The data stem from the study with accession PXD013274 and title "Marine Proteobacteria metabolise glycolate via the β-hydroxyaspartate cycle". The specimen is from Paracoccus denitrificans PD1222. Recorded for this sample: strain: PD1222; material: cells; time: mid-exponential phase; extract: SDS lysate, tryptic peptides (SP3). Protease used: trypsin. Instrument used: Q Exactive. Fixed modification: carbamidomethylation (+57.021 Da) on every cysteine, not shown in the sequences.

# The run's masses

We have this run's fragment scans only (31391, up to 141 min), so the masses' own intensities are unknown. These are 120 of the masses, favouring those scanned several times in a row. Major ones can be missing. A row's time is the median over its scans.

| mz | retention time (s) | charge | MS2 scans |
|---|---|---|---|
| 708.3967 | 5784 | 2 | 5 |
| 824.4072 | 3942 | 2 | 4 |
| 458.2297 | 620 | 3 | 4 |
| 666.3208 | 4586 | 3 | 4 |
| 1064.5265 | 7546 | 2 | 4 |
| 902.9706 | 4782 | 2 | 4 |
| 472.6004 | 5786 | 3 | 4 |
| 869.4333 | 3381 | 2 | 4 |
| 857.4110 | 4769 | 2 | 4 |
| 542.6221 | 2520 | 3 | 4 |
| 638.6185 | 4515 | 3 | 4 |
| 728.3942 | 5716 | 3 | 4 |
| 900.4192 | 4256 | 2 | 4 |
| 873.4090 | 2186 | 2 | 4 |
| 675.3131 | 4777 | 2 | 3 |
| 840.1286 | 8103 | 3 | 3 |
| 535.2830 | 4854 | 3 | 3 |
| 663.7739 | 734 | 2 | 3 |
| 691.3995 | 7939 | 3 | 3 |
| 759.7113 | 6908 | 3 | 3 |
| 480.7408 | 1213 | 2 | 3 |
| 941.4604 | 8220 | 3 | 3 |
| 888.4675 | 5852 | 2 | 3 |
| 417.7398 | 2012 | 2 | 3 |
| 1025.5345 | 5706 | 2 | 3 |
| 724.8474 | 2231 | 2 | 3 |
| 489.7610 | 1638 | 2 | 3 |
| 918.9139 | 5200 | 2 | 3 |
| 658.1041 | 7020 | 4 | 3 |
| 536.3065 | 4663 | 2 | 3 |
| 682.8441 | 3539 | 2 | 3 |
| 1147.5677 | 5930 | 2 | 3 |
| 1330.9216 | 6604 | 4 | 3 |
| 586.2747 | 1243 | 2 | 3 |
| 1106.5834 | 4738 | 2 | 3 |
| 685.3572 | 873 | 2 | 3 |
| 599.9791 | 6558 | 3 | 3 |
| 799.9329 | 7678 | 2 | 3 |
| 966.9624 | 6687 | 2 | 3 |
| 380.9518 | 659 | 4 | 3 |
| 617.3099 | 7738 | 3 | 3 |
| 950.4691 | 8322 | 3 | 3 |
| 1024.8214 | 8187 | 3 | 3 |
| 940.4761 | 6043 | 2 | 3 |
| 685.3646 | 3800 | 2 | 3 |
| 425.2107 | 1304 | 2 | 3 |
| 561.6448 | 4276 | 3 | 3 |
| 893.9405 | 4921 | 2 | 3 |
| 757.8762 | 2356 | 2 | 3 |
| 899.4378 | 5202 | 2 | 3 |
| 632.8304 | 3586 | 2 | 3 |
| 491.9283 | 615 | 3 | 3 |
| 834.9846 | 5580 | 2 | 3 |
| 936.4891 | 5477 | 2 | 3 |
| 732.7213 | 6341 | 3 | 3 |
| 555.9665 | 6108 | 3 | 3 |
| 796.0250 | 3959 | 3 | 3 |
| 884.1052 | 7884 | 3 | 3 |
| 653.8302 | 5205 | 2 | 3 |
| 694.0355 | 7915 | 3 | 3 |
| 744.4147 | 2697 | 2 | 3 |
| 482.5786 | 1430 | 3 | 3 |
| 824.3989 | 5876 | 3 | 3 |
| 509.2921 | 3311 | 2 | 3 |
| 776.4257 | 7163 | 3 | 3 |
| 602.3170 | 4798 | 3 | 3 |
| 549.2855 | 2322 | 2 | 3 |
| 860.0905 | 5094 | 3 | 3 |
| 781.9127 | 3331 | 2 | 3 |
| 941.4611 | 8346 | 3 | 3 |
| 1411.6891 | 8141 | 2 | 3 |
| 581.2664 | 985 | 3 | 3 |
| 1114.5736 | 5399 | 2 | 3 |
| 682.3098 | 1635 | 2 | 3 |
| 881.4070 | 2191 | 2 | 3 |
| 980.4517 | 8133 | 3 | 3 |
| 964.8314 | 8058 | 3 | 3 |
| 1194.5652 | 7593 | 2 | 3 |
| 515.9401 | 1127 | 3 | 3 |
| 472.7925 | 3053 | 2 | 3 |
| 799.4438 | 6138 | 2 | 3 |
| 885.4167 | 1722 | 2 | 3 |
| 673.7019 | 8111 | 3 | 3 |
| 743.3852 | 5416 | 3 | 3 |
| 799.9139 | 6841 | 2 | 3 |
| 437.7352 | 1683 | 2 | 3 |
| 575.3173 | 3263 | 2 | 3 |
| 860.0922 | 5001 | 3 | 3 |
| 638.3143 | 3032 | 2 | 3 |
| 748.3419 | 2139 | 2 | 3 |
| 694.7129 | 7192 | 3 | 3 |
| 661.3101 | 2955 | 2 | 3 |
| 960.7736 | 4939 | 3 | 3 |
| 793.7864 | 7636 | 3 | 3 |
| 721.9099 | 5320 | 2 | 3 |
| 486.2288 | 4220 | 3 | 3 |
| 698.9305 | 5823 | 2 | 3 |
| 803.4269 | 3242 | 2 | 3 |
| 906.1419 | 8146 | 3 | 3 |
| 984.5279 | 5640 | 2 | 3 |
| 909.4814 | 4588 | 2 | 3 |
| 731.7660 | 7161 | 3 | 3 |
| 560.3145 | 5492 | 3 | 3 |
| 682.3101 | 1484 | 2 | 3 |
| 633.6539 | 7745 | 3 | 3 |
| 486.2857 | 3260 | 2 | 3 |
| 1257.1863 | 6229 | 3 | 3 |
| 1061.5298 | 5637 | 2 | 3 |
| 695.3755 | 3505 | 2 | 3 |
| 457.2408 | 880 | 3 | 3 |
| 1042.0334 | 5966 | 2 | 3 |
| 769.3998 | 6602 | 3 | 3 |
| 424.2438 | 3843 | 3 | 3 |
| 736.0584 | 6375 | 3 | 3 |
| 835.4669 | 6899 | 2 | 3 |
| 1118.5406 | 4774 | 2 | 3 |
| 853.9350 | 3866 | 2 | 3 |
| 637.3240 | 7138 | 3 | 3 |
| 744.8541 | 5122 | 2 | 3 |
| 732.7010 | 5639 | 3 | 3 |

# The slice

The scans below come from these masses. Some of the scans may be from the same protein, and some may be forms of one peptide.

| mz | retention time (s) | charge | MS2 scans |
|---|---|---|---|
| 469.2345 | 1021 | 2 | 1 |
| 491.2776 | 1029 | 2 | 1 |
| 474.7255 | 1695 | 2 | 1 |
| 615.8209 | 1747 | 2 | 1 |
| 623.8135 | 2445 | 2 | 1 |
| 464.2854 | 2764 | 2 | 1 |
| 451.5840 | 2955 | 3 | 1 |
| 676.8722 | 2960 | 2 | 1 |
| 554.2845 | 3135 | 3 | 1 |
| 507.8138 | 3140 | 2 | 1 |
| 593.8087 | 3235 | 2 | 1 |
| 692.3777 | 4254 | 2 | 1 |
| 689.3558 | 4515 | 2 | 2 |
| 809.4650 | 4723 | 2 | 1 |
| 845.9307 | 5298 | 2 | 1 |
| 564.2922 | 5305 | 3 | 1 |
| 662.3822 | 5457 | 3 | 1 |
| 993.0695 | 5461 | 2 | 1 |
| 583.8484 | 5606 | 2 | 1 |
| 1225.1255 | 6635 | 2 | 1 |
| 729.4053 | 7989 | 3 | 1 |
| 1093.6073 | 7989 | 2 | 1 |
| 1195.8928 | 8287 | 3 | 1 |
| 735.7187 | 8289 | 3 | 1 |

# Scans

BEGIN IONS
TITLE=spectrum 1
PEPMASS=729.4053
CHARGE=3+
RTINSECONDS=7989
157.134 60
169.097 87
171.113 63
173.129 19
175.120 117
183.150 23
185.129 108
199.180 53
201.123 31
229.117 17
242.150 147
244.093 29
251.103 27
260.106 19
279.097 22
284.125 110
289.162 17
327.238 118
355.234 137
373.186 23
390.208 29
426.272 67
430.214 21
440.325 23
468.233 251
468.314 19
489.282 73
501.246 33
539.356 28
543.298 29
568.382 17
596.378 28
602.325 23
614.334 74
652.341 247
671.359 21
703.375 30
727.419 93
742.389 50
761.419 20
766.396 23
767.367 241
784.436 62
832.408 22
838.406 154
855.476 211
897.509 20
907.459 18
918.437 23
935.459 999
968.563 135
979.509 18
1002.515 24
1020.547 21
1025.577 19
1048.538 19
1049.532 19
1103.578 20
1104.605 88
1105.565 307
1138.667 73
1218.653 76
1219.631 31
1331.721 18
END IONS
Peak assignments:
mz,ion
175.120,y1 +R
390.208,y3 +NT
489.282,y4 +V
652.341,y5 +Y
767.367,y6 +D
838.406,y7 +A
935.459,y8 +P
468.233,y8²⁺
1048.538,y9 +L
1105.565,y10 +G
1218.653,y11 +I
1331.721,y12 +L
185.129,b2 +IA
242.150,b3 +G
355.234,b4 +I
468.314,b5 +L
539.356,b6 +A
596.378,b7 +G
727.419,b8 +M
855.476,b9 +Q
968.563,b10 +L
1138.667,b12 +IG
373.186,y3-NH3
918.437,y8-NH3
157.134,a2
327.238,a4
440.325,a5
568.382,a7
169.097,PA internal
171.113,GI internal
251.103,DY-CO internal
260.106,MQ internal
279.097,DY internal
284.125,PAD internal
430.214,GMQL internal
1049.532,y9 M+1
Best candidate: IAGILAGMQLIGLPADYVNTR
Match probability: 99%
Source protein: Peptidase M16 domain protein (Pden_2714, A1B5K4)

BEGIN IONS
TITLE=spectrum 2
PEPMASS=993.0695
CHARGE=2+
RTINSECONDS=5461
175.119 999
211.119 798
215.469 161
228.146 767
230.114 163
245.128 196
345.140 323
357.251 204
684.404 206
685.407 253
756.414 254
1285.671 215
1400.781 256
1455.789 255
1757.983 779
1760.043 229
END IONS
Peak assignments:
mz,ion
175.119,y1 +R
1400.781,y14
1757.983,y17 +PFI
228.146,b2 +AR
211.119,b2-NH3
230.114,SAA internal
245.128,PF internal
Best candidate: ARPFIYATAPAPLSAAVLR
Match probability: 60%
Could also be: another sequence or form [40%]
Source protein: 8-amino-7-oxononanoate synthase (Pden_2917, A1B657), if the peptide is right

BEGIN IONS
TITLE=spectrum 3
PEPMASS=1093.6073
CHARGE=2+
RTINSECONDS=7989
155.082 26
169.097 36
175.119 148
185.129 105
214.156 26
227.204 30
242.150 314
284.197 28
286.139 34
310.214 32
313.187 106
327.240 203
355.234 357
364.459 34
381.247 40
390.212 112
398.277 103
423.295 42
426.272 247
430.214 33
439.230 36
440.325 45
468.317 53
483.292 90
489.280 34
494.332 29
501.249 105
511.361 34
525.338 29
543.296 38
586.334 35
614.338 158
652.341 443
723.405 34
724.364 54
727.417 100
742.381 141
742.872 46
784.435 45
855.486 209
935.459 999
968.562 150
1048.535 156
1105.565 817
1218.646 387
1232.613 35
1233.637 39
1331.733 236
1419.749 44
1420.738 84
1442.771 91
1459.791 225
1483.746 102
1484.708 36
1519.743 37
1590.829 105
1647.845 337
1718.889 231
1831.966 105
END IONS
Same neutral mass as scan 1, in a different charge state and at about the same time. The peaks in common include scan 1's y3, y4, y5, y8, y9, y10, y11 and y12.
Peak assignments:
mz,ion
175.119,y1 +R
390.212,y3 +NT
489.280,y4 +V
652.341,y5 +Y
935.459,y8 +PAD
1048.535,y9 +L
1105.565,y10 +G
1218.646,y11 +I
1331.733,y12 +L
1459.791,y13 +Q
1590.829,y14 +M
1647.845,y15 +G
1718.889,y16 +A
1831.966,y17 +L
185.129,b2 +IA
242.150,b3 +G
355.234,b4 +I
468.317,b5 +L
727.417,b8 +AGM
968.562,b10 +QL
1442.771,y13-NH3
214.156,a3
327.240,a4
440.325,a5
169.097,PA internal
284.197,GIL internal
381.247,IGLP internal
430.214,GMQL internal
Best candidate: IAGILAGMQLIGLPADYVNTR
Match probability: 99%
Source protein: Peptidase M16 domain protein (Pden_2714, A1B5K4)

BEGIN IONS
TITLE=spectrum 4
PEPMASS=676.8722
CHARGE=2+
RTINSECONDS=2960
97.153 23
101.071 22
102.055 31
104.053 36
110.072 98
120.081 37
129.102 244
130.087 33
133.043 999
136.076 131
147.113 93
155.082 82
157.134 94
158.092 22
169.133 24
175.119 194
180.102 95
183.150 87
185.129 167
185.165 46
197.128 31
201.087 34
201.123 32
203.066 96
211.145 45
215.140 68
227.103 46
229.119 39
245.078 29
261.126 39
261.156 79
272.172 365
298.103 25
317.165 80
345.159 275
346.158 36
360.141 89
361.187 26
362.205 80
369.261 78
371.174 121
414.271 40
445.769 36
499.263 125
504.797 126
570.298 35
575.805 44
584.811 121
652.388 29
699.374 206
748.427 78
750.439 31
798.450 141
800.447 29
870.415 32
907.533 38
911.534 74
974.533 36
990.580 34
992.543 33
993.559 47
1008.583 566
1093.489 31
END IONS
Peak assignments:
mz,ion
147.113,y1 +K
261.156,y3 +GG
362.205,y4 +T
499.263,y5 +H
699.374,y7 +SL
798.450,y8 +V
911.534,y9 +L
1008.583,y10 +P
504.797,y10²⁺
584.811,y11²⁺ +C
185.129,b2 +LA
345.159,b3 +C
129.102,y1-H2O
130.087,y1-NH3
990.580,y10-H2O
575.805,y11-H2O²⁺
157.134,a2
317.165,a3
371.174,CPL internal
110.072,immonium H
133.043,immonium C(cam)
Best candidate: LACPLVSLHTGGK
Match probability: 99%
Source protein: 8-amino-7-oxononanoate synthase (Pden_2917, A1B657)

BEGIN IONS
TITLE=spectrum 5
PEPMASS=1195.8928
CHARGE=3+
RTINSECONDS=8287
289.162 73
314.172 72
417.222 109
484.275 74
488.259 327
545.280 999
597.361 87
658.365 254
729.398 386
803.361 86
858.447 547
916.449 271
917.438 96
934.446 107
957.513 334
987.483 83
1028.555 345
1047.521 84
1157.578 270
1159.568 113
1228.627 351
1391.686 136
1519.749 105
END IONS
Peak assignments:
mz,ion
289.162,y2 +NR
417.222,y3 +Q
488.259,y4 +A
545.280,y5 +G
658.365,y6 +L
729.398,y7 +A
858.447,y8 +E
957.513,y9 +V
1028.555,y10 +A
1157.578,y11 +E
1228.627,y12 +A
1391.686,y13 +Y
1519.749,y14 +Q
934.446,b9
1047.521,b10 +L
314.172,EAL internal
Best candidate: GEMSLMTALLEEGSGQMDSVQYAEAVEALGAQNR
Match probability: 90%
Source protein: Peptidase M16 domain protein (Pden_2714, A1B5K4)

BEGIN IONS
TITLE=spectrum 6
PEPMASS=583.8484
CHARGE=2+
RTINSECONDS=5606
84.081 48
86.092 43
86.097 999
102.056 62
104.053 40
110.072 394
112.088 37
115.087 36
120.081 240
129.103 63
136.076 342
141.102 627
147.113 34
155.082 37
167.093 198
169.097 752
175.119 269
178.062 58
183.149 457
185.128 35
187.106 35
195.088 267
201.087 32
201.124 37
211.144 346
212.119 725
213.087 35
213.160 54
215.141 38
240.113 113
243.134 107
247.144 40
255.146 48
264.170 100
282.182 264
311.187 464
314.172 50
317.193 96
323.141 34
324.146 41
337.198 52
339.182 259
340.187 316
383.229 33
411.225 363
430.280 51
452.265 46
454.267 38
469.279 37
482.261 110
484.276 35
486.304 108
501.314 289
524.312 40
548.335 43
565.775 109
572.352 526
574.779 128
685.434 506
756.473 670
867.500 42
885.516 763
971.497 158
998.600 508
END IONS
Peak assignments:
mz,ion
175.119,y1 +R
317.193,y3 +AA
430.280,y4 +L
501.314,y5 +A
572.352,y6 +A
685.434,y7 +L
756.473,y8 +A
885.516,y9 +E
998.600,y10 +L
548.335,y11²⁺ +P
169.097,b2 +AP
282.182,b3 +L
411.225,b4 +E
482.261,b5 +A
867.500,y9-H2O
264.170,b3-H2O
141.102,a2
383.229,a4
454.267,a5
183.149,PL-CO internal
185.128,AL internal
201.087,EA internal
211.144,PL internal
215.141,LE-CO internal
243.134,LE internal
314.172,LEA internal
340.187,PLE internal
524.312,PLEAL internal
86.097,immonium L/I
102.056,immonium E
112.088,immonium R-NH3
Best candidate: APLEALAALAAR
Match probability: 99%
Source protein: 8-amino-7-oxononanoate synthase (Pden_2917, A1B657)

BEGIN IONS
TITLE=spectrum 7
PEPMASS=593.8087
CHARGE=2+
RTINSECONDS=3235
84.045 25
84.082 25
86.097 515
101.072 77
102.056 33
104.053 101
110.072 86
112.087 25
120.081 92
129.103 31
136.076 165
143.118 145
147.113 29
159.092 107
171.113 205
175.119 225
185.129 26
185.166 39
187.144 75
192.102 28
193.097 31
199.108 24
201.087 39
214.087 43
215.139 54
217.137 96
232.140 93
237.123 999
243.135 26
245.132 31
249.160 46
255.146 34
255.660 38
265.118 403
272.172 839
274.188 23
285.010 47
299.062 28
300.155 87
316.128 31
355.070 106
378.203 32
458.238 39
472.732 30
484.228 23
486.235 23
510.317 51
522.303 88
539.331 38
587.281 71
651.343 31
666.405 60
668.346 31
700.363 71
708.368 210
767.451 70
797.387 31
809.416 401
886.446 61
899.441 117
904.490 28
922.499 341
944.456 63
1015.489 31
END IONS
Peak assignments:
mz,ion
175.119,y1 +R
522.303,y4 +YAL
651.343,y5 +E
708.368,y6 +G
809.416,y7 +T
922.499,y8 +L
265.118,b2 +TY
378.203,b3 +L
904.490,y8-H2O
237.123,a2
185.129,AL internal
187.144,LT-CO internal
215.139,LT internal
84.045,immonium E-H2O
86.097,immonium L/I
102.056,immonium E
112.087,immonium R-NH3
136.076,immonium Y
Best candidate: TYLTGEYALR
Match probability: 99%
Source protein: Peptidase M16 domain protein (Pden_2714, A1B5K4)
Probable second peptide in the scan: RLPATMGGDLTGVHVVR (3+), giving y2 274.188, y4 510.317, b5 539.331, y6 666.405, y7 767.451, b9 899.441

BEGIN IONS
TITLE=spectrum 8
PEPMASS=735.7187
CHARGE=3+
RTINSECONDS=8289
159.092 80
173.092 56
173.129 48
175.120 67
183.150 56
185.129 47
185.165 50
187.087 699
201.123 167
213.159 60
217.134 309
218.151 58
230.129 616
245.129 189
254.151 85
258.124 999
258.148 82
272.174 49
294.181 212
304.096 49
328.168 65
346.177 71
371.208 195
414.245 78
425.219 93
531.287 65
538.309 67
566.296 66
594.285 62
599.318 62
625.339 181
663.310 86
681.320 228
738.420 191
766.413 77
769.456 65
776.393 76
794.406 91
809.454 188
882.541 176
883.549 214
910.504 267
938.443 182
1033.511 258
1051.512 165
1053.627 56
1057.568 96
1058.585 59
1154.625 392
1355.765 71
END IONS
Peak assignments:
mz,ion
294.181,y2 +FK
425.219,y3 +M
538.309,y4 +L
625.339,y5 +S
738.420,y6 +L
809.454,y7 +A
910.504,y8 +T
1057.568,y9 +F
1154.625,y10 +P
258.124,b2 +AW
371.208,b3 +L
599.318,b5 +VE
938.443,b8 +DHS
1051.512,b9 +I
1033.511,b9-H2O
230.129,a2
173.092,TA internal
173.129,SI-CO internal
185.129,AL internal
185.165,LV-CO internal
201.123,SI internal
213.159,LV internal
217.134,PF-CO internal
245.129,PF internal
346.177,PFT internal
159.092,immonium W
Best candidate: AWLVEDHSIPFTALSLMFK
Match probability: 99%
Source protein: Peptidase M16 domain protein (Pden_2714, A1B5K4)

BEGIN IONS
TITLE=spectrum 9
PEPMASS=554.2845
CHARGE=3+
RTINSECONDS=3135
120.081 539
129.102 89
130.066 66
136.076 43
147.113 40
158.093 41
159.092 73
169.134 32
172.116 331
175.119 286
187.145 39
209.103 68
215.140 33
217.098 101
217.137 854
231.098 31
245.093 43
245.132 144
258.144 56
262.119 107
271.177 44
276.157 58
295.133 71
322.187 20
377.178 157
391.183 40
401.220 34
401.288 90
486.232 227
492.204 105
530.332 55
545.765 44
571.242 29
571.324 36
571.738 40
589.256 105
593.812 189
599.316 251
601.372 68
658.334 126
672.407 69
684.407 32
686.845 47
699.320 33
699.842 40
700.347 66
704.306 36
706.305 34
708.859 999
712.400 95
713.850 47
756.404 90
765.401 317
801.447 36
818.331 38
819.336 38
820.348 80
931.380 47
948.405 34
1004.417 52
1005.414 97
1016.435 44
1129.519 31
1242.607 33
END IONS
Peak assignments:
mz,ion
175.119,y1 +R
401.288,y3 +LL
530.332,y4 +E
601.372,y5 +A
672.407,y6 +A
801.447,y7 +E
593.812,y10²⁺ +NRD
658.334,y11²⁺ +E
708.859,y12²⁺ +T
765.401,y13²⁺ +L
245.132,b2 +ML
158.093,y1-NH3
271.177,y2-NH3
700.347,y12-NH3²⁺
756.404,y13-H2O²⁺
217.137,a2
187.145,LT-CO internal
215.140,LT internal
231.098,TE internal
Best candidate: MLTENRDEAAELLR
Match probability: 99%
Source protein: Peptidase M16 domain protein (Pden_2714, A1B5K4)
Probable second peptide in the scan: RAEEILQNWEDEK (3+), giving y1 147.113, y2 276.157, y3 391.183, b4 486.232, b5 599.316, y5 706.305, b6 712.400, y6 820.348, y7 948.405

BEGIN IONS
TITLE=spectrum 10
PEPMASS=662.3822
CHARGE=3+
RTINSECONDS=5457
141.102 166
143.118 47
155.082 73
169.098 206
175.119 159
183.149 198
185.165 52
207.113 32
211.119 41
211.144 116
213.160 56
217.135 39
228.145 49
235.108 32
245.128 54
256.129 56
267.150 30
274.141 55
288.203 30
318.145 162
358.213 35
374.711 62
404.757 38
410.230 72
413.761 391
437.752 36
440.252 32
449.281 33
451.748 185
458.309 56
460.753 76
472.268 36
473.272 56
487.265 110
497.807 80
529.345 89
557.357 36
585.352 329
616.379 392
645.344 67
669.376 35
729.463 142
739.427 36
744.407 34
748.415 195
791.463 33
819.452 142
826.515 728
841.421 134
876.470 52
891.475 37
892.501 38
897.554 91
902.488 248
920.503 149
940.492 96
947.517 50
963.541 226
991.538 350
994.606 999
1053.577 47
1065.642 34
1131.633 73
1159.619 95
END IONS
Peak assignments:
mz,ion
175.119,y1 +R
288.203,y2 +L
458.309,y4 +AV
529.345,y5 +A
616.379,y6 +S
729.463,y7 +L
826.515,y8 +P
413.761,y8²⁺
897.554,y9 +A
449.281,y9²⁺
994.606,y10 +P
497.807,y10²⁺
1065.642,y11 +A
228.145,b2 +AR
472.268,b4 +PF
585.352,b5 +I
748.415,b6 +Y
374.711,b6²⁺
819.452,b7 +A
410.230,b7²⁺
920.503,b8 +T
460.753,b8²⁺
991.538,b9 +A
1159.619,b11 +PA
404.757,y8-H2O²⁺
211.119,b2-NH3
902.488,b8-H2O
451.748,b8-H2O²⁺
487.265,b9-H2O²⁺
557.357,a5
892.501,a8
963.541,a9
1131.633,a11
141.102,AP-CO internal
169.098,AP internal
183.149,PL-CO internal
185.165,VL-CO internal
207.113,YA-CO internal
211.144,PL internal
213.160,VL internal
217.135,PF-CO internal
235.108,YA internal
245.128,PF internal
358.213,PFI internal
440.252,PLSAA internal
Best candidate: ARPFIYATAPAPLSAAVLR
Match probability: 99%
Source protein: 8-amino-7-oxononanoate synthase (Pden_2917, A1B657)

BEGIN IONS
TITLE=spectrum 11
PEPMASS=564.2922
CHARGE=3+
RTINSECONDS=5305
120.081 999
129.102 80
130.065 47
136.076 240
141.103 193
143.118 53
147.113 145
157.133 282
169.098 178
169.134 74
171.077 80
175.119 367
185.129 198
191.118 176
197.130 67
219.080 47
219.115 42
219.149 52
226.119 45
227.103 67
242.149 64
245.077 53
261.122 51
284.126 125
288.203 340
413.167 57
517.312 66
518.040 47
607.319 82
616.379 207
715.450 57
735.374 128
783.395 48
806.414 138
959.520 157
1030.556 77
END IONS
Peak assignments:
mz,ion
175.119,y1 +R
288.203,y2 +I
607.319,y5 +GFD
735.374,y6 +Q
806.414,y7 +A
185.129,b2 +AL
157.133,a2
242.149,LQ internal
120.081,immonium F
Best candidate: ALEMAGALQAQGFDIR
Match probability: 90%
Source protein: 8-amino-7-oxononanoate synthase (Pden_2917, A1B657)

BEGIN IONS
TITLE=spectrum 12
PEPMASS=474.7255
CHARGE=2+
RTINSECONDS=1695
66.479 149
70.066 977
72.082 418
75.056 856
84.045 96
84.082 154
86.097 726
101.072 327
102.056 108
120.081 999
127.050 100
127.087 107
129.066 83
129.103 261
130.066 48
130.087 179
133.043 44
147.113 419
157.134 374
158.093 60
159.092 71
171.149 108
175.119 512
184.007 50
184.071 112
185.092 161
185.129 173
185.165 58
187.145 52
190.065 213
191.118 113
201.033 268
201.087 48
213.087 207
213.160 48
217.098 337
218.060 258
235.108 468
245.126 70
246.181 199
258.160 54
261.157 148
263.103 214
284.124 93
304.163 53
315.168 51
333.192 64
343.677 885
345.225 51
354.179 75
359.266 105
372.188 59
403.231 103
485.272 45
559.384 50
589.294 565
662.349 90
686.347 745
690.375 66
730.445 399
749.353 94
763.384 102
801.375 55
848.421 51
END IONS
Peak assignments:
mz,ion
175.119,y1 +R
304.163,y2 +E
403.231,y3 +V
589.294,y5 +DA
686.347,y6 +P
343.677,y6²⁺
801.375,y7 +D
263.103,b2 +FD
158.093,y1-NH3
235.108,a2
185.092,DP-CO internal
213.087,DP internal
284.124,PDA internal
70.066,immonium P
72.082,immonium V
84.045,immonium E-H2O
102.056,immonium E
120.081,immonium F
Best candidate: FDPDAVER
Match probability: 85%
Could also be: another sequence or form [15%]
Source protein: Peptidase M16 domain protein (Pden_2714, A1B5K4)

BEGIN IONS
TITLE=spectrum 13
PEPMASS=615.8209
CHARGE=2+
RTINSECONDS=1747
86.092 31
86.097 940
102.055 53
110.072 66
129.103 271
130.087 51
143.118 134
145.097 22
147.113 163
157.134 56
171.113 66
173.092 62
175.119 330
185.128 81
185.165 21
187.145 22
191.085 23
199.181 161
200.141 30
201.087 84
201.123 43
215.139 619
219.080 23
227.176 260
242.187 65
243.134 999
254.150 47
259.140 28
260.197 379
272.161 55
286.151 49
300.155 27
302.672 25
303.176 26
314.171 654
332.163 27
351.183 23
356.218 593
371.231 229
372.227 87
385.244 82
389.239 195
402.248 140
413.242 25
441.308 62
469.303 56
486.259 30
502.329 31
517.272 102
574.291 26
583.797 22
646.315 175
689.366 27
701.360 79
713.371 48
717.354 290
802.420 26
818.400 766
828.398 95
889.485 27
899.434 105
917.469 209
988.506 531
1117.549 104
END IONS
Peak assignments:
mz,ion
175.119,y1 +R
303.176,y2 +Q
402.248,y3 +V
517.272,y4 +D
646.315,y5 +E
717.354,y6 +A
818.400,y7 +T
917.469,y8 +V
988.506,y9 +A
1117.549,y10 +E
243.134,b2 +IE
314.171,b3 +A
413.242,b4 +V
286.151,y2-NH3
215.139,a2
385.244,a4
143.118,AV-CO internal
145.097,TA-CO internal
171.113,AV internal
173.092,TA internal
201.087,EA internal
201.123,VT internal
254.150,AVT-H2O internal
272.161,AVT internal
300.155,EAV internal
86.097,immonium L/I
102.055,immonium E
Best candidate: IEAVTAEDVQR
Match probability: 99%
Source protein: Peptidase M16 domain protein (Pden_2714, A1B5K4)

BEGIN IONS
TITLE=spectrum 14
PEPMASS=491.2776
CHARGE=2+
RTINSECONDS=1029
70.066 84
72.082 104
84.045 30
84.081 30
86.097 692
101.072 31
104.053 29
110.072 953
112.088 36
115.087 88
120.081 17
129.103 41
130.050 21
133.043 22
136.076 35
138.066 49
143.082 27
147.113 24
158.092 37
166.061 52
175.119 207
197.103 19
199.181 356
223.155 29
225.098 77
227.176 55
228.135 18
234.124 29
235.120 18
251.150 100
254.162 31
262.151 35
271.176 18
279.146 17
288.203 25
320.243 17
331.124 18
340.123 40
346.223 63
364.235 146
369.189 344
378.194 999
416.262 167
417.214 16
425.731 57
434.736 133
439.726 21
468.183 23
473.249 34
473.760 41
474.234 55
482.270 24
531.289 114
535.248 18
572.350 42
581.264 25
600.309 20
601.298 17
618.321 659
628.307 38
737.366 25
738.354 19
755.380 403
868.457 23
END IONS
Peak assignments:
mz,ion
175.119,y1 +R
288.203,y2 +I
416.262,y3 +Q
531.289,y4 +D
618.321,y5 +S
755.380,y6 +H
378.194,y6²⁺
868.457,y7 +L
434.736,y7²⁺
227.176,b2 +LL
364.235,b3 +H
158.092,y1-NH3
271.176,y2-NH3
600.309,y5-H2O
601.298,y5-NH3
737.366,y6-H2O
738.354,y6-NH3
369.189,y6-H2O²⁺
425.731,y7-H2O²⁺
346.223,b3-H2O
199.181,a2
482.270,precursor-H2O²⁺
197.103,HS-CO internal
223.155,LH-CO internal
225.098,HS internal
251.150,LH internal
331.124,SDQ internal
340.123,HSD internal
468.183,HSDQ internal
84.045,immonium Q-NH3
86.097,immonium L/I
101.072,immonium Q
110.072,immonium H
112.088,immonium R-NH3
Best candidate: LLHSDQIR
Match probability: 99%
Source protein: Peptidase M16 domain protein (Pden_2714, A1B5K4)

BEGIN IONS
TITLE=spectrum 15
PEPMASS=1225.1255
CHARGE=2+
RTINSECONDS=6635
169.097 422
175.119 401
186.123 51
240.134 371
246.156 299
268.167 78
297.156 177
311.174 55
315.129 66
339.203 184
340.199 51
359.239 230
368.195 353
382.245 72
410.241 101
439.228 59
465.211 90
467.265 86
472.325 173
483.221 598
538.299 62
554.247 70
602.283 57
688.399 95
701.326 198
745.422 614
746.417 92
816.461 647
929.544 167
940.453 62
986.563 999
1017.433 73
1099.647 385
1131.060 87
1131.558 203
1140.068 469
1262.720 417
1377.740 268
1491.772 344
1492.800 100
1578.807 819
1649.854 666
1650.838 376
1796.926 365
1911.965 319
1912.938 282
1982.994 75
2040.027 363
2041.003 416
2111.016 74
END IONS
Peak assignments:
mz,ion
175.119,y1 +R
246.156,y2 +A
359.239,y3 +L
472.325,y4 +L
688.399,y6 +SE
745.422,y7 +G
816.461,y8 +A
929.544,y9 +L
986.563,y10 +G
1099.647,y11 +L
1262.720,y12 +Y
1377.740,y13 +D
1491.772,y14 +N
1578.807,y15 +S
1649.854,y16 +A
1796.926,y17 +F
1911.965,y18 +D
1982.994,y19 +A
2040.027,y20 +G
2111.016,y21 +A
1140.068,y23²⁺ +PA
268.167,b3 +VAP
339.203,b4 +A
410.241,b5 +A
467.265,b6 +G
538.299,b7 +A
1131.060,y23-H2O²⁺
1131.558,y23-NH3²⁺
940.453,b11-H2O
382.245,a5
169.097,AP internal
240.134,APA internal
297.156,PAAG internal
311.174,APAA internal
315.129,AGAD internal
368.195,PAAGA internal
483.221,PAAGAD internal
Best candidate: VAPAAGADFASNDYLGLAGSELLAR
Match probability: 99%
Source protein: 8-amino-7-oxononanoate synthase (Pden_2917, A1B657)

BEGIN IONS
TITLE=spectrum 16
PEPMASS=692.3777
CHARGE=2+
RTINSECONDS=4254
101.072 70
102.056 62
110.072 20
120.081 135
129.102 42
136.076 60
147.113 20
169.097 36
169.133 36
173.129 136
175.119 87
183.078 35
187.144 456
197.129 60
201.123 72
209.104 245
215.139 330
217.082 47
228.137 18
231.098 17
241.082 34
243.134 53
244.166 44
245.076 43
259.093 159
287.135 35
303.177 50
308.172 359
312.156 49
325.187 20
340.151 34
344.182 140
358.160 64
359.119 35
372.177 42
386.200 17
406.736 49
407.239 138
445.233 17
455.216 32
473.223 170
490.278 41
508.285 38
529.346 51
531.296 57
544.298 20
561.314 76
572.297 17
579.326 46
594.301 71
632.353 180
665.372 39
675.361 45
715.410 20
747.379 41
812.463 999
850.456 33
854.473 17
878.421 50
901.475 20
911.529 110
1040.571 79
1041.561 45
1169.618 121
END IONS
Peak assignments:
mz,ion
175.119,y1 +R
303.177,y3 +GA
531.296,y5 +VE
715.410,y7 +AL
812.463,y8 +P
406.736,y8²⁺
911.529,y9 +V
1040.571,y10 +E
1169.618,y11 +E
215.139,b2 +TL
344.182,b3 +E
473.223,b4 +E
572.297,b5 +V
197.129,b2-H2O
455.216,b4-H2O
187.144,a2
445.233,a4
544.298,a5
169.097,PA internal
231.098,EE-CO internal
241.082,EE-H2O internal
243.134,LE internal
259.093,EE internal
340.151,EEV-H2O internal
358.160,EEV internal
372.177,LEE internal
102.056,immonium E
Best candidate: TLEEVPALVEGAR
Match probability: 99%
Source protein: 8-amino-7-oxononanoate synthase (Pden_2917, A1B657)

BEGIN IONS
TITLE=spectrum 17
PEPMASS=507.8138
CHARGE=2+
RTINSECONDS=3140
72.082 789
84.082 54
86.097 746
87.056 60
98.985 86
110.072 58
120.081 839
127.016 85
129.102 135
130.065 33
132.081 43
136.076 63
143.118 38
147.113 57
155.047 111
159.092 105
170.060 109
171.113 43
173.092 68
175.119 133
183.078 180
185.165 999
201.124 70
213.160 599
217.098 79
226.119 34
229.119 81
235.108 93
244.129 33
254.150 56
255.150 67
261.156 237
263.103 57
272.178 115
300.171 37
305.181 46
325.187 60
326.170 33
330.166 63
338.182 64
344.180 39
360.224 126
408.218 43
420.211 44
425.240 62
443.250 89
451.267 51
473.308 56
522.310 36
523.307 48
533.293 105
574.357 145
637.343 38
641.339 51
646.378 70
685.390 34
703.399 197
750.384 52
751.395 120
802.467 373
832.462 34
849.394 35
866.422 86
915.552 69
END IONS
Peak assignments:
mz,ion
147.113,y1 +K
261.156,y2 +N
360.224,y3 +V
473.308,y4 +L
574.357,y5 +T
703.399,y6 +E
802.467,y7 +V
915.552,y8 +L
213.160,b2 +VL
129.102,y1-H2O
244.129,y2-NH3
685.390,y6-H2O
185.165,a2
201.124,VE-CO internal
229.119,VE internal
326.170,ETL-H2O internal
330.166,VET internal
344.180,ETL internal
443.250,LVET internal
72.082,immonium V
84.082,immonium K-NH3
86.097,immonium L/I
87.056,immonium N
Best candidate: VLVETLVNK
Match probability: 99%
Source protein: 8-amino-7-oxononanoate synthase (Pden_2917, A1B657)

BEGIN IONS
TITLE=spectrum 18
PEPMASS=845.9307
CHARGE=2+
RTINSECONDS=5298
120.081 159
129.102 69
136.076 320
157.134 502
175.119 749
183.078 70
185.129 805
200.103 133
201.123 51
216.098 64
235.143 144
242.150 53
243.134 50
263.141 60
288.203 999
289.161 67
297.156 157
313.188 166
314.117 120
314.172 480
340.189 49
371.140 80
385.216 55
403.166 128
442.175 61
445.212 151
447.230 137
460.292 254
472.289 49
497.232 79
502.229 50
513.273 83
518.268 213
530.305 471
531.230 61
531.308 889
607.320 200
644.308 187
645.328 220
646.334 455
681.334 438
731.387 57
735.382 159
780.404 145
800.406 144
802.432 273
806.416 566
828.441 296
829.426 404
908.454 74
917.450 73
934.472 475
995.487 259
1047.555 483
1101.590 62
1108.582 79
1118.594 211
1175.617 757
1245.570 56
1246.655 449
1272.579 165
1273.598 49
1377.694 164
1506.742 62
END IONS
The same neutral mass as scan 11, at another charge and at about the same time. Shared peaks include that scan's b2, y1, y2, y5, y6 and y7.
Peak assignments:
mz,ion
175.119,y1 +R
288.203,y2 +I
607.320,y5 +GFD
735.382,y6 +Q
806.416,y7 +A
934.472,y8 +Q
1047.555,y9 +L
1118.594,y10 +A
1175.617,y11 +G
1246.655,y12 +A
1377.694,y13 +M
1506.742,y14 +E
185.129,b2 +AL
314.172,b3 +E
445.212,b4 +M
644.308,b7 +AGA
385.216,y3-H2O
917.450,y8-NH3
157.134,a2
200.103,QA internal
242.150,LQ internal
243.134,LE internal
313.188,ALQ internal
120.081,immonium F
Best candidate: ALEMAGALQAQGFDIR
Match probability: 99%
Source protein: 8-amino-7-oxononanoate synthase (Pden_2917, A1B657)

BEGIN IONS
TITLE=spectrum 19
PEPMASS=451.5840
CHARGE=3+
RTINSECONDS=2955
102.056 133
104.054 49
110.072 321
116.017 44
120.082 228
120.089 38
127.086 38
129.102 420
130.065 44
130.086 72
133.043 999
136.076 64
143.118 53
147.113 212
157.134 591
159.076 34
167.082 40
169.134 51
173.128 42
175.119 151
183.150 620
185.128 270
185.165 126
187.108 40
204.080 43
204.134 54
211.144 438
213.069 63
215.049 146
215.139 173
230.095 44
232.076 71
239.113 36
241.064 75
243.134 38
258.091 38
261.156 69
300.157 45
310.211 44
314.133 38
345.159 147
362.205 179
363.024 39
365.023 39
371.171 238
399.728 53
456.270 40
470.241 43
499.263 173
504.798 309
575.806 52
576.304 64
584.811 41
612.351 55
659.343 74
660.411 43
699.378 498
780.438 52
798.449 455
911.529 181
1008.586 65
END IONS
The same neutral mass as scan 4, at another charge and at about the same time. The peaks in common include that scan's y4, y5, y7, y8, y9, y10, y10²⁺ and y11²⁺.
Peak assignments:
mz,ion
147.113,y1 +K
204.134,y2 +G
261.156,y3 +G
362.205,y4 +T
499.263,y5 +H
612.351,y6 +L
699.378,y7 +S
798.449,y8 +V
399.728,y8²⁺
911.529,y9 +L
456.270,y9²⁺
1008.586,y10 +P
504.798,y10²⁺
584.811,y11²⁺ +C
185.128,b2 +LA
345.159,b3 +C
129.102,y1-H2O
130.086,y1-NH3
187.108,y2-NH3
780.438,y8-H2O
575.806,y11-H2O²⁺
576.304,y11-NH3²⁺
157.134,a2
159.076,TG internal
183.150,PL-CO internal
204.080,AC-CO internal
211.144,PL internal
230.095,CP-CO internal
232.076,AC internal
239.113,HT internal
258.091,CP internal
310.211,PLV internal
470.241,CPLV internal
110.072,immonium H
133.043,immonium C(cam)
Best candidate: LACPLVSLHTGGK
Match probability: 99%
Source protein: 8-amino-7-oxononanoate synthase (Pden_2917, A1B657)

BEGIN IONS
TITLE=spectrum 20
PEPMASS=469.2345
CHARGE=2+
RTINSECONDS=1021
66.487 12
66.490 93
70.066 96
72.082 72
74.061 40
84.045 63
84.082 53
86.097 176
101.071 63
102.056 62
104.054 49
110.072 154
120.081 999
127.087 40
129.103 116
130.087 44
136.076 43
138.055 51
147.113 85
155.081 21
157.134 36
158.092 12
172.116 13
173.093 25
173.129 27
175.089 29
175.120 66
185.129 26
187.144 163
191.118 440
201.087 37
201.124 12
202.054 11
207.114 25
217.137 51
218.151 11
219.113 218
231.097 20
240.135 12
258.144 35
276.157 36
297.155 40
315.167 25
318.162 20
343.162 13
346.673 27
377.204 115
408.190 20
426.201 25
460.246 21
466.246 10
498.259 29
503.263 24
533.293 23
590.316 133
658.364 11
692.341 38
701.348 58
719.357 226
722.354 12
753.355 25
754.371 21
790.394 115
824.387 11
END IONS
Peak assignments:
mz,ion
147.113,y1 +K
276.157,y2 +E
377.204,y3 +T
533.293,y5 +GV
590.316,y6 +G
719.357,y7 +E
790.394,y8 +A
219.113,b2 +FA
129.103,y1-H2O
130.087,y1-NH3
258.144,y2-H2O
701.348,y7-H2O
191.118,a2
173.093,AE-CO internal
173.129,VT-CO internal
201.087,AE internal
201.124,VT internal
231.097,TE internal
315.167,GGVT internal
343.162,EGGV internal
72.082,immonium V
74.061,immonium T
84.045,immonium E-H2O
84.082,immonium K-NH3
102.056,immonium E
120.081,immonium F
Best candidate: FAEGGVTEK
Match probability: 99%
Source protein: Peptidase M16 domain protein (Pden_2714, A1B5K4)

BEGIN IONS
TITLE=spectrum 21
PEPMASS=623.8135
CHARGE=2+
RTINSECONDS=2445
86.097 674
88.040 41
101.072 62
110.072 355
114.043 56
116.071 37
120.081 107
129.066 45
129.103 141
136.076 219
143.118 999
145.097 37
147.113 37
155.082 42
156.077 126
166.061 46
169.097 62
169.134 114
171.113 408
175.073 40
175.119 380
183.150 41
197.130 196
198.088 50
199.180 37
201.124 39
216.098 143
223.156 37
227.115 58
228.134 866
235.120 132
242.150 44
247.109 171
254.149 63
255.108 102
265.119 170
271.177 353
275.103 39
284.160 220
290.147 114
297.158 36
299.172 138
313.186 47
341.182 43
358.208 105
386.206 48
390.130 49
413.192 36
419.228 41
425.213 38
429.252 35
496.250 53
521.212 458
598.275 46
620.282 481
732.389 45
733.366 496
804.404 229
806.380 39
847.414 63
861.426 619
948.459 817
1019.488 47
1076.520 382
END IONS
Peak assignments:
mz,ion
175.119,y1 +R
290.147,y2 +D
521.212,y4 +CA
620.282,y5 +V
733.366,y6 +L
804.404,y7 +A
861.426,y8 +G
948.459,y9 +S
1019.488,y10 +A
1076.520,y11 +G
171.113,b2 +GL
228.134,b3 +G
299.172,b4 +A
386.206,b5 +S
425.213,b6-H2O
496.250,b7-H2O
143.118,a2
271.177,a4
358.208,a5
101.072,GA-CO internal
129.066,GA internal
198.088,GAS-H2O internal
216.098,GAS internal
242.150,LGA internal
86.097,immonium L/I
88.040,immonium D
Best candidate: GLGASGALVCADR
Match probability: 99%
Source protein: 8-amino-7-oxononanoate synthase (Pden_2917, A1B657)

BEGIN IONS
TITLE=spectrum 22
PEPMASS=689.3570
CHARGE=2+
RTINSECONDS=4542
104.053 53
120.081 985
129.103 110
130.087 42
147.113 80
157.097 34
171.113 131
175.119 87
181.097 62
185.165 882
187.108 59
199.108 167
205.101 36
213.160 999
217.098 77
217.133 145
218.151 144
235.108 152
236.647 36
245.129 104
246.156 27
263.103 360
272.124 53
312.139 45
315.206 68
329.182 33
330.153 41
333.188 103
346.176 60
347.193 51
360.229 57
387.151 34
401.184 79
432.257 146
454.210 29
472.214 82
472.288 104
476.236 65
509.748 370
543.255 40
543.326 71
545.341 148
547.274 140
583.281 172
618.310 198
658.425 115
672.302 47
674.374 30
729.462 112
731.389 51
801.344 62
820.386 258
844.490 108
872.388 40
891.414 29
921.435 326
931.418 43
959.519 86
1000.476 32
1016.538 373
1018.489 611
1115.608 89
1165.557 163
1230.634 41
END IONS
Peak assignments:
mz,ion
175.119,y1 +R
246.156,y2 +A
333.188,y3 +S
432.257,y4 +V
545.341,y5 +I
658.425,y6 +L
729.462,y7 +A
844.490,y8 +D
959.519,y9 +D
1016.538,y10 +G
1115.608,y11 +V
1230.634,y12 +D
263.103,b2 +FD
401.184,b4-H2O
235.108,a2
272.124,DVG internal
387.151,DVGD internal
120.081,immonium F
Best candidate: FDVGDDALIVSAR
Match probability: 99%
Source protein: Peptidase M16 domain protein (Pden_2714, A1B5K4)
Probable second peptide in the scan: LVFPTMAAAEEAK (2+), giving y1 147.113, b2 213.160, y2 218.151, y3 347.193, b3 360.229, y4 476.236, y5 547.274, y6 618.310, y8 820.386, y9 921.435, y10 1018.489, y11 1165.557

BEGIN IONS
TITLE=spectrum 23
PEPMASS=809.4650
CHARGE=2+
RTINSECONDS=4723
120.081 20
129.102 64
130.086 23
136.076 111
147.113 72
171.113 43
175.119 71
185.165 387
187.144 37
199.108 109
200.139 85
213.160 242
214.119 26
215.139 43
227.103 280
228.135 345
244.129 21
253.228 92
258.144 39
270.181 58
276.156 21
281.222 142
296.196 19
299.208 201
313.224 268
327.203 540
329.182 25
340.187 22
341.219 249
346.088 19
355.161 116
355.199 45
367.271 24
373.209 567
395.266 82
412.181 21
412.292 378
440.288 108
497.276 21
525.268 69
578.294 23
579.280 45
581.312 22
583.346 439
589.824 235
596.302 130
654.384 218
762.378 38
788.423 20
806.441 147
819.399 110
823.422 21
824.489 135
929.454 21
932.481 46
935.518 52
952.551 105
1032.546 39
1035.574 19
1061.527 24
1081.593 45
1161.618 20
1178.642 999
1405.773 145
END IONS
Peak assignments:
mz,ion
147.113,y1 +K
276.156,y2 +E
373.209,y3 +P
583.346,y5 +PL
654.384,y6 +A
824.489,y8 +GL
952.551,y9 +Q
1081.593,y10 +E
1178.642,y11 +P
589.824,y11²⁺
1405.773,y14 +GGL
213.160,b2 +VL
270.181,b3 +G
327.203,b4 +G
440.288,b5 +L
129.102,y1-H2O
130.086,y1-NH3
258.144,y2-H2O
355.199,y3-H2O
935.518,y9-NH3
1161.618,y11-NH3
581.312,y11-NH3²⁺
185.165,a2
299.208,a4
412.292,a5
171.113,LG internal
199.108,PE-CO internal
227.103,PE internal
228.135,LGG internal
340.187,LPE internal
341.219,LGGL internal
355.161,PEQ internal
395.266,LAPL internal
412.181,PEQG internal
525.268,PEQGL internal
596.302,PEQGLA internal
Best candidate: VLGGLPEQGLAPLPEK
Match probability: 99%
Source protein: Peptidase M16 domain protein (Pden_2714, A1B5K4)

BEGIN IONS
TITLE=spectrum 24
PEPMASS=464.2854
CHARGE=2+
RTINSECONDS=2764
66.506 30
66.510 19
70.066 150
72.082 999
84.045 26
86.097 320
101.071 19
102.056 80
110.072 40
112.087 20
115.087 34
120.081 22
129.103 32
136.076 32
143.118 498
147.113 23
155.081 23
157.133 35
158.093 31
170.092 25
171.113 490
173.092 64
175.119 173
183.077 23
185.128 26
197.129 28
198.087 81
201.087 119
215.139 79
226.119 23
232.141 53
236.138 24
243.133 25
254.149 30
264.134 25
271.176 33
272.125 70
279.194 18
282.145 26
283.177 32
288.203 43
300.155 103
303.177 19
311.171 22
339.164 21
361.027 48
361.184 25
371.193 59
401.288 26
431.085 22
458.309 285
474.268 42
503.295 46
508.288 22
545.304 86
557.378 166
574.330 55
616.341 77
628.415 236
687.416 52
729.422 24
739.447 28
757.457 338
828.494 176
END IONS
Peak assignments:
mz,ion
175.119,y1 +R
288.203,y2 +I
401.288,y3 +L
458.309,y4 +G
557.378,y5 +V
279.194,y5²⁺
628.415,y6 +A
757.457,y7 +E
828.494,y8 +A
171.113,b2 +VA
300.155,b3 +E
371.193,b4 +A
158.093,y1-NH3
271.176,y2-NH3
739.447,y7-H2O
282.145,b3-H2O
143.118,a2
173.092,AE-CO internal
183.077,AE-H2O internal
201.087,AE internal
272.125,AEA internal
72.082,immonium V
84.045,immonium E-H2O
86.097,immonium L/I
102.056,immonium E
112.087,immonium R-NH3
Best candidate: VAEAVGLIR
Match probability: 99%
Source protein: Peptidase M16 domain protein (Pden_2714, A1B5K4)

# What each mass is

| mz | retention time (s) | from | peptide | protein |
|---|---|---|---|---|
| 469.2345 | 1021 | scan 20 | FAEGGVTEK | Peptidase M16 domain protein (A1B5K4) |
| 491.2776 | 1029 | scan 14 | LLHSDQIR | Peptidase M16 domain protein (A1B5K4) |
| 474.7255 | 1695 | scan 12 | FDPDAVER | Peptidase M16 domain protein (A1B5K4) |
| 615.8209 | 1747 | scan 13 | IEAVTAEDVQR | Peptidase M16 domain protein (A1B5K4) |
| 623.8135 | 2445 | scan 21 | GLGASGALVCADR | 8-amino-7-oxononanoate synthase (A1B657) |
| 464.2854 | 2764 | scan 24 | VAEAVGLIR | Peptidase M16 domain protein (A1B5K4) |
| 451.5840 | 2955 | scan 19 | LACPLVSLHTGGK | 8-amino-7-oxononanoate synthase (A1B657) |
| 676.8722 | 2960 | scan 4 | LACPLVSLHTGGK | 8-amino-7-oxononanoate synthase (A1B657) |
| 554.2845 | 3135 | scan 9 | MLTENRDEAAELLR | Peptidase M16 domain protein (A1B5K4) |
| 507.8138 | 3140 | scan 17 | VLVETLVNK | 8-amino-7-oxononanoate synthase (A1B657) |
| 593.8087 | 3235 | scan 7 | TYLTGEYALR | Peptidase M16 domain protein (A1B5K4) |
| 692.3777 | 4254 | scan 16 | TLEEVPALVEGAR | 8-amino-7-oxononanoate synthase (A1B657) |
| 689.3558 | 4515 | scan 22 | FDVGDDALIVSAR | Peptidase M16 domain protein (A1B5K4) |
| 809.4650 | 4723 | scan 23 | VLGGLPEQGLAPLPEK | Peptidase M16 domain protein (A1B5K4) |
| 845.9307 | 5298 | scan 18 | ALEMAGALQAQGFDIR | 8-amino-7-oxononanoate synthase (A1B657) |
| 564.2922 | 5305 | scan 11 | ALEMAGALQAQGFDIR | 8-amino-7-oxononanoate synthase (A1B657) |
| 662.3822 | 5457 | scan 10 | ARPFIYATAPAPLSAAVLR | 8-amino-7-oxononanoate synthase (A1B657) |
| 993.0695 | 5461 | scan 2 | ARPFIYATAPAPLSAAVLR (uncertain) | 8-amino-7-oxononanoate synthase (A1B657), if the peptide is right |
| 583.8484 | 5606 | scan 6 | APLEALAALAAR | 8-amino-7-oxononanoate synthase (A1B657) |
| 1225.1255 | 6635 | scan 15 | VAPAAGADFASNDYLGLAGSELLAR | 8-amino-7-oxononanoate synthase (A1B657) |
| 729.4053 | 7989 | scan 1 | IAGILAGMQLIGLPADYVNTR | Peptidase M16 domain protein (A1B5K4) |
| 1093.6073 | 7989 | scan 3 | IAGILAGMQLIGLPADYVNTR | Peptidase M16 domain protein (A1B5K4) |
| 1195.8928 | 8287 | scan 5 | GEMSLMTALLEEGSGQMDSVQYAEAVEALGAQNR | Peptidase M16 domain protein (A1B5K4) |
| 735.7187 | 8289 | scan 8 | AWLVEDHSIPFTALSLMFK | Peptidase M16 domain protein (A1B5K4) |

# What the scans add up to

- Scans 1, 3, 5, 7, 8, 9, 12, 13, 14, 20, 22, 23 and 24: 12 peptides of Peptidase M16 domain protein (Pden_2714, A1B5K4). These scans cover residues 34-52, 64-124, 132-139, 225-240, 332-340, 346-354, 361-370, 377-397, 401-411 and 416-423 of its 437 residues.
- Scans 4, 6, 10, 11, 15, 16, 17, 18, 19 and 21: 8 peptides of 8-amino-7-oxononanoate synthase (Pden_2917, A1B657). These scans cover residues 22-46, 176-187, 214-267, 272-284 and 316-331 of its 371 residues. Scan 2 may belong here too.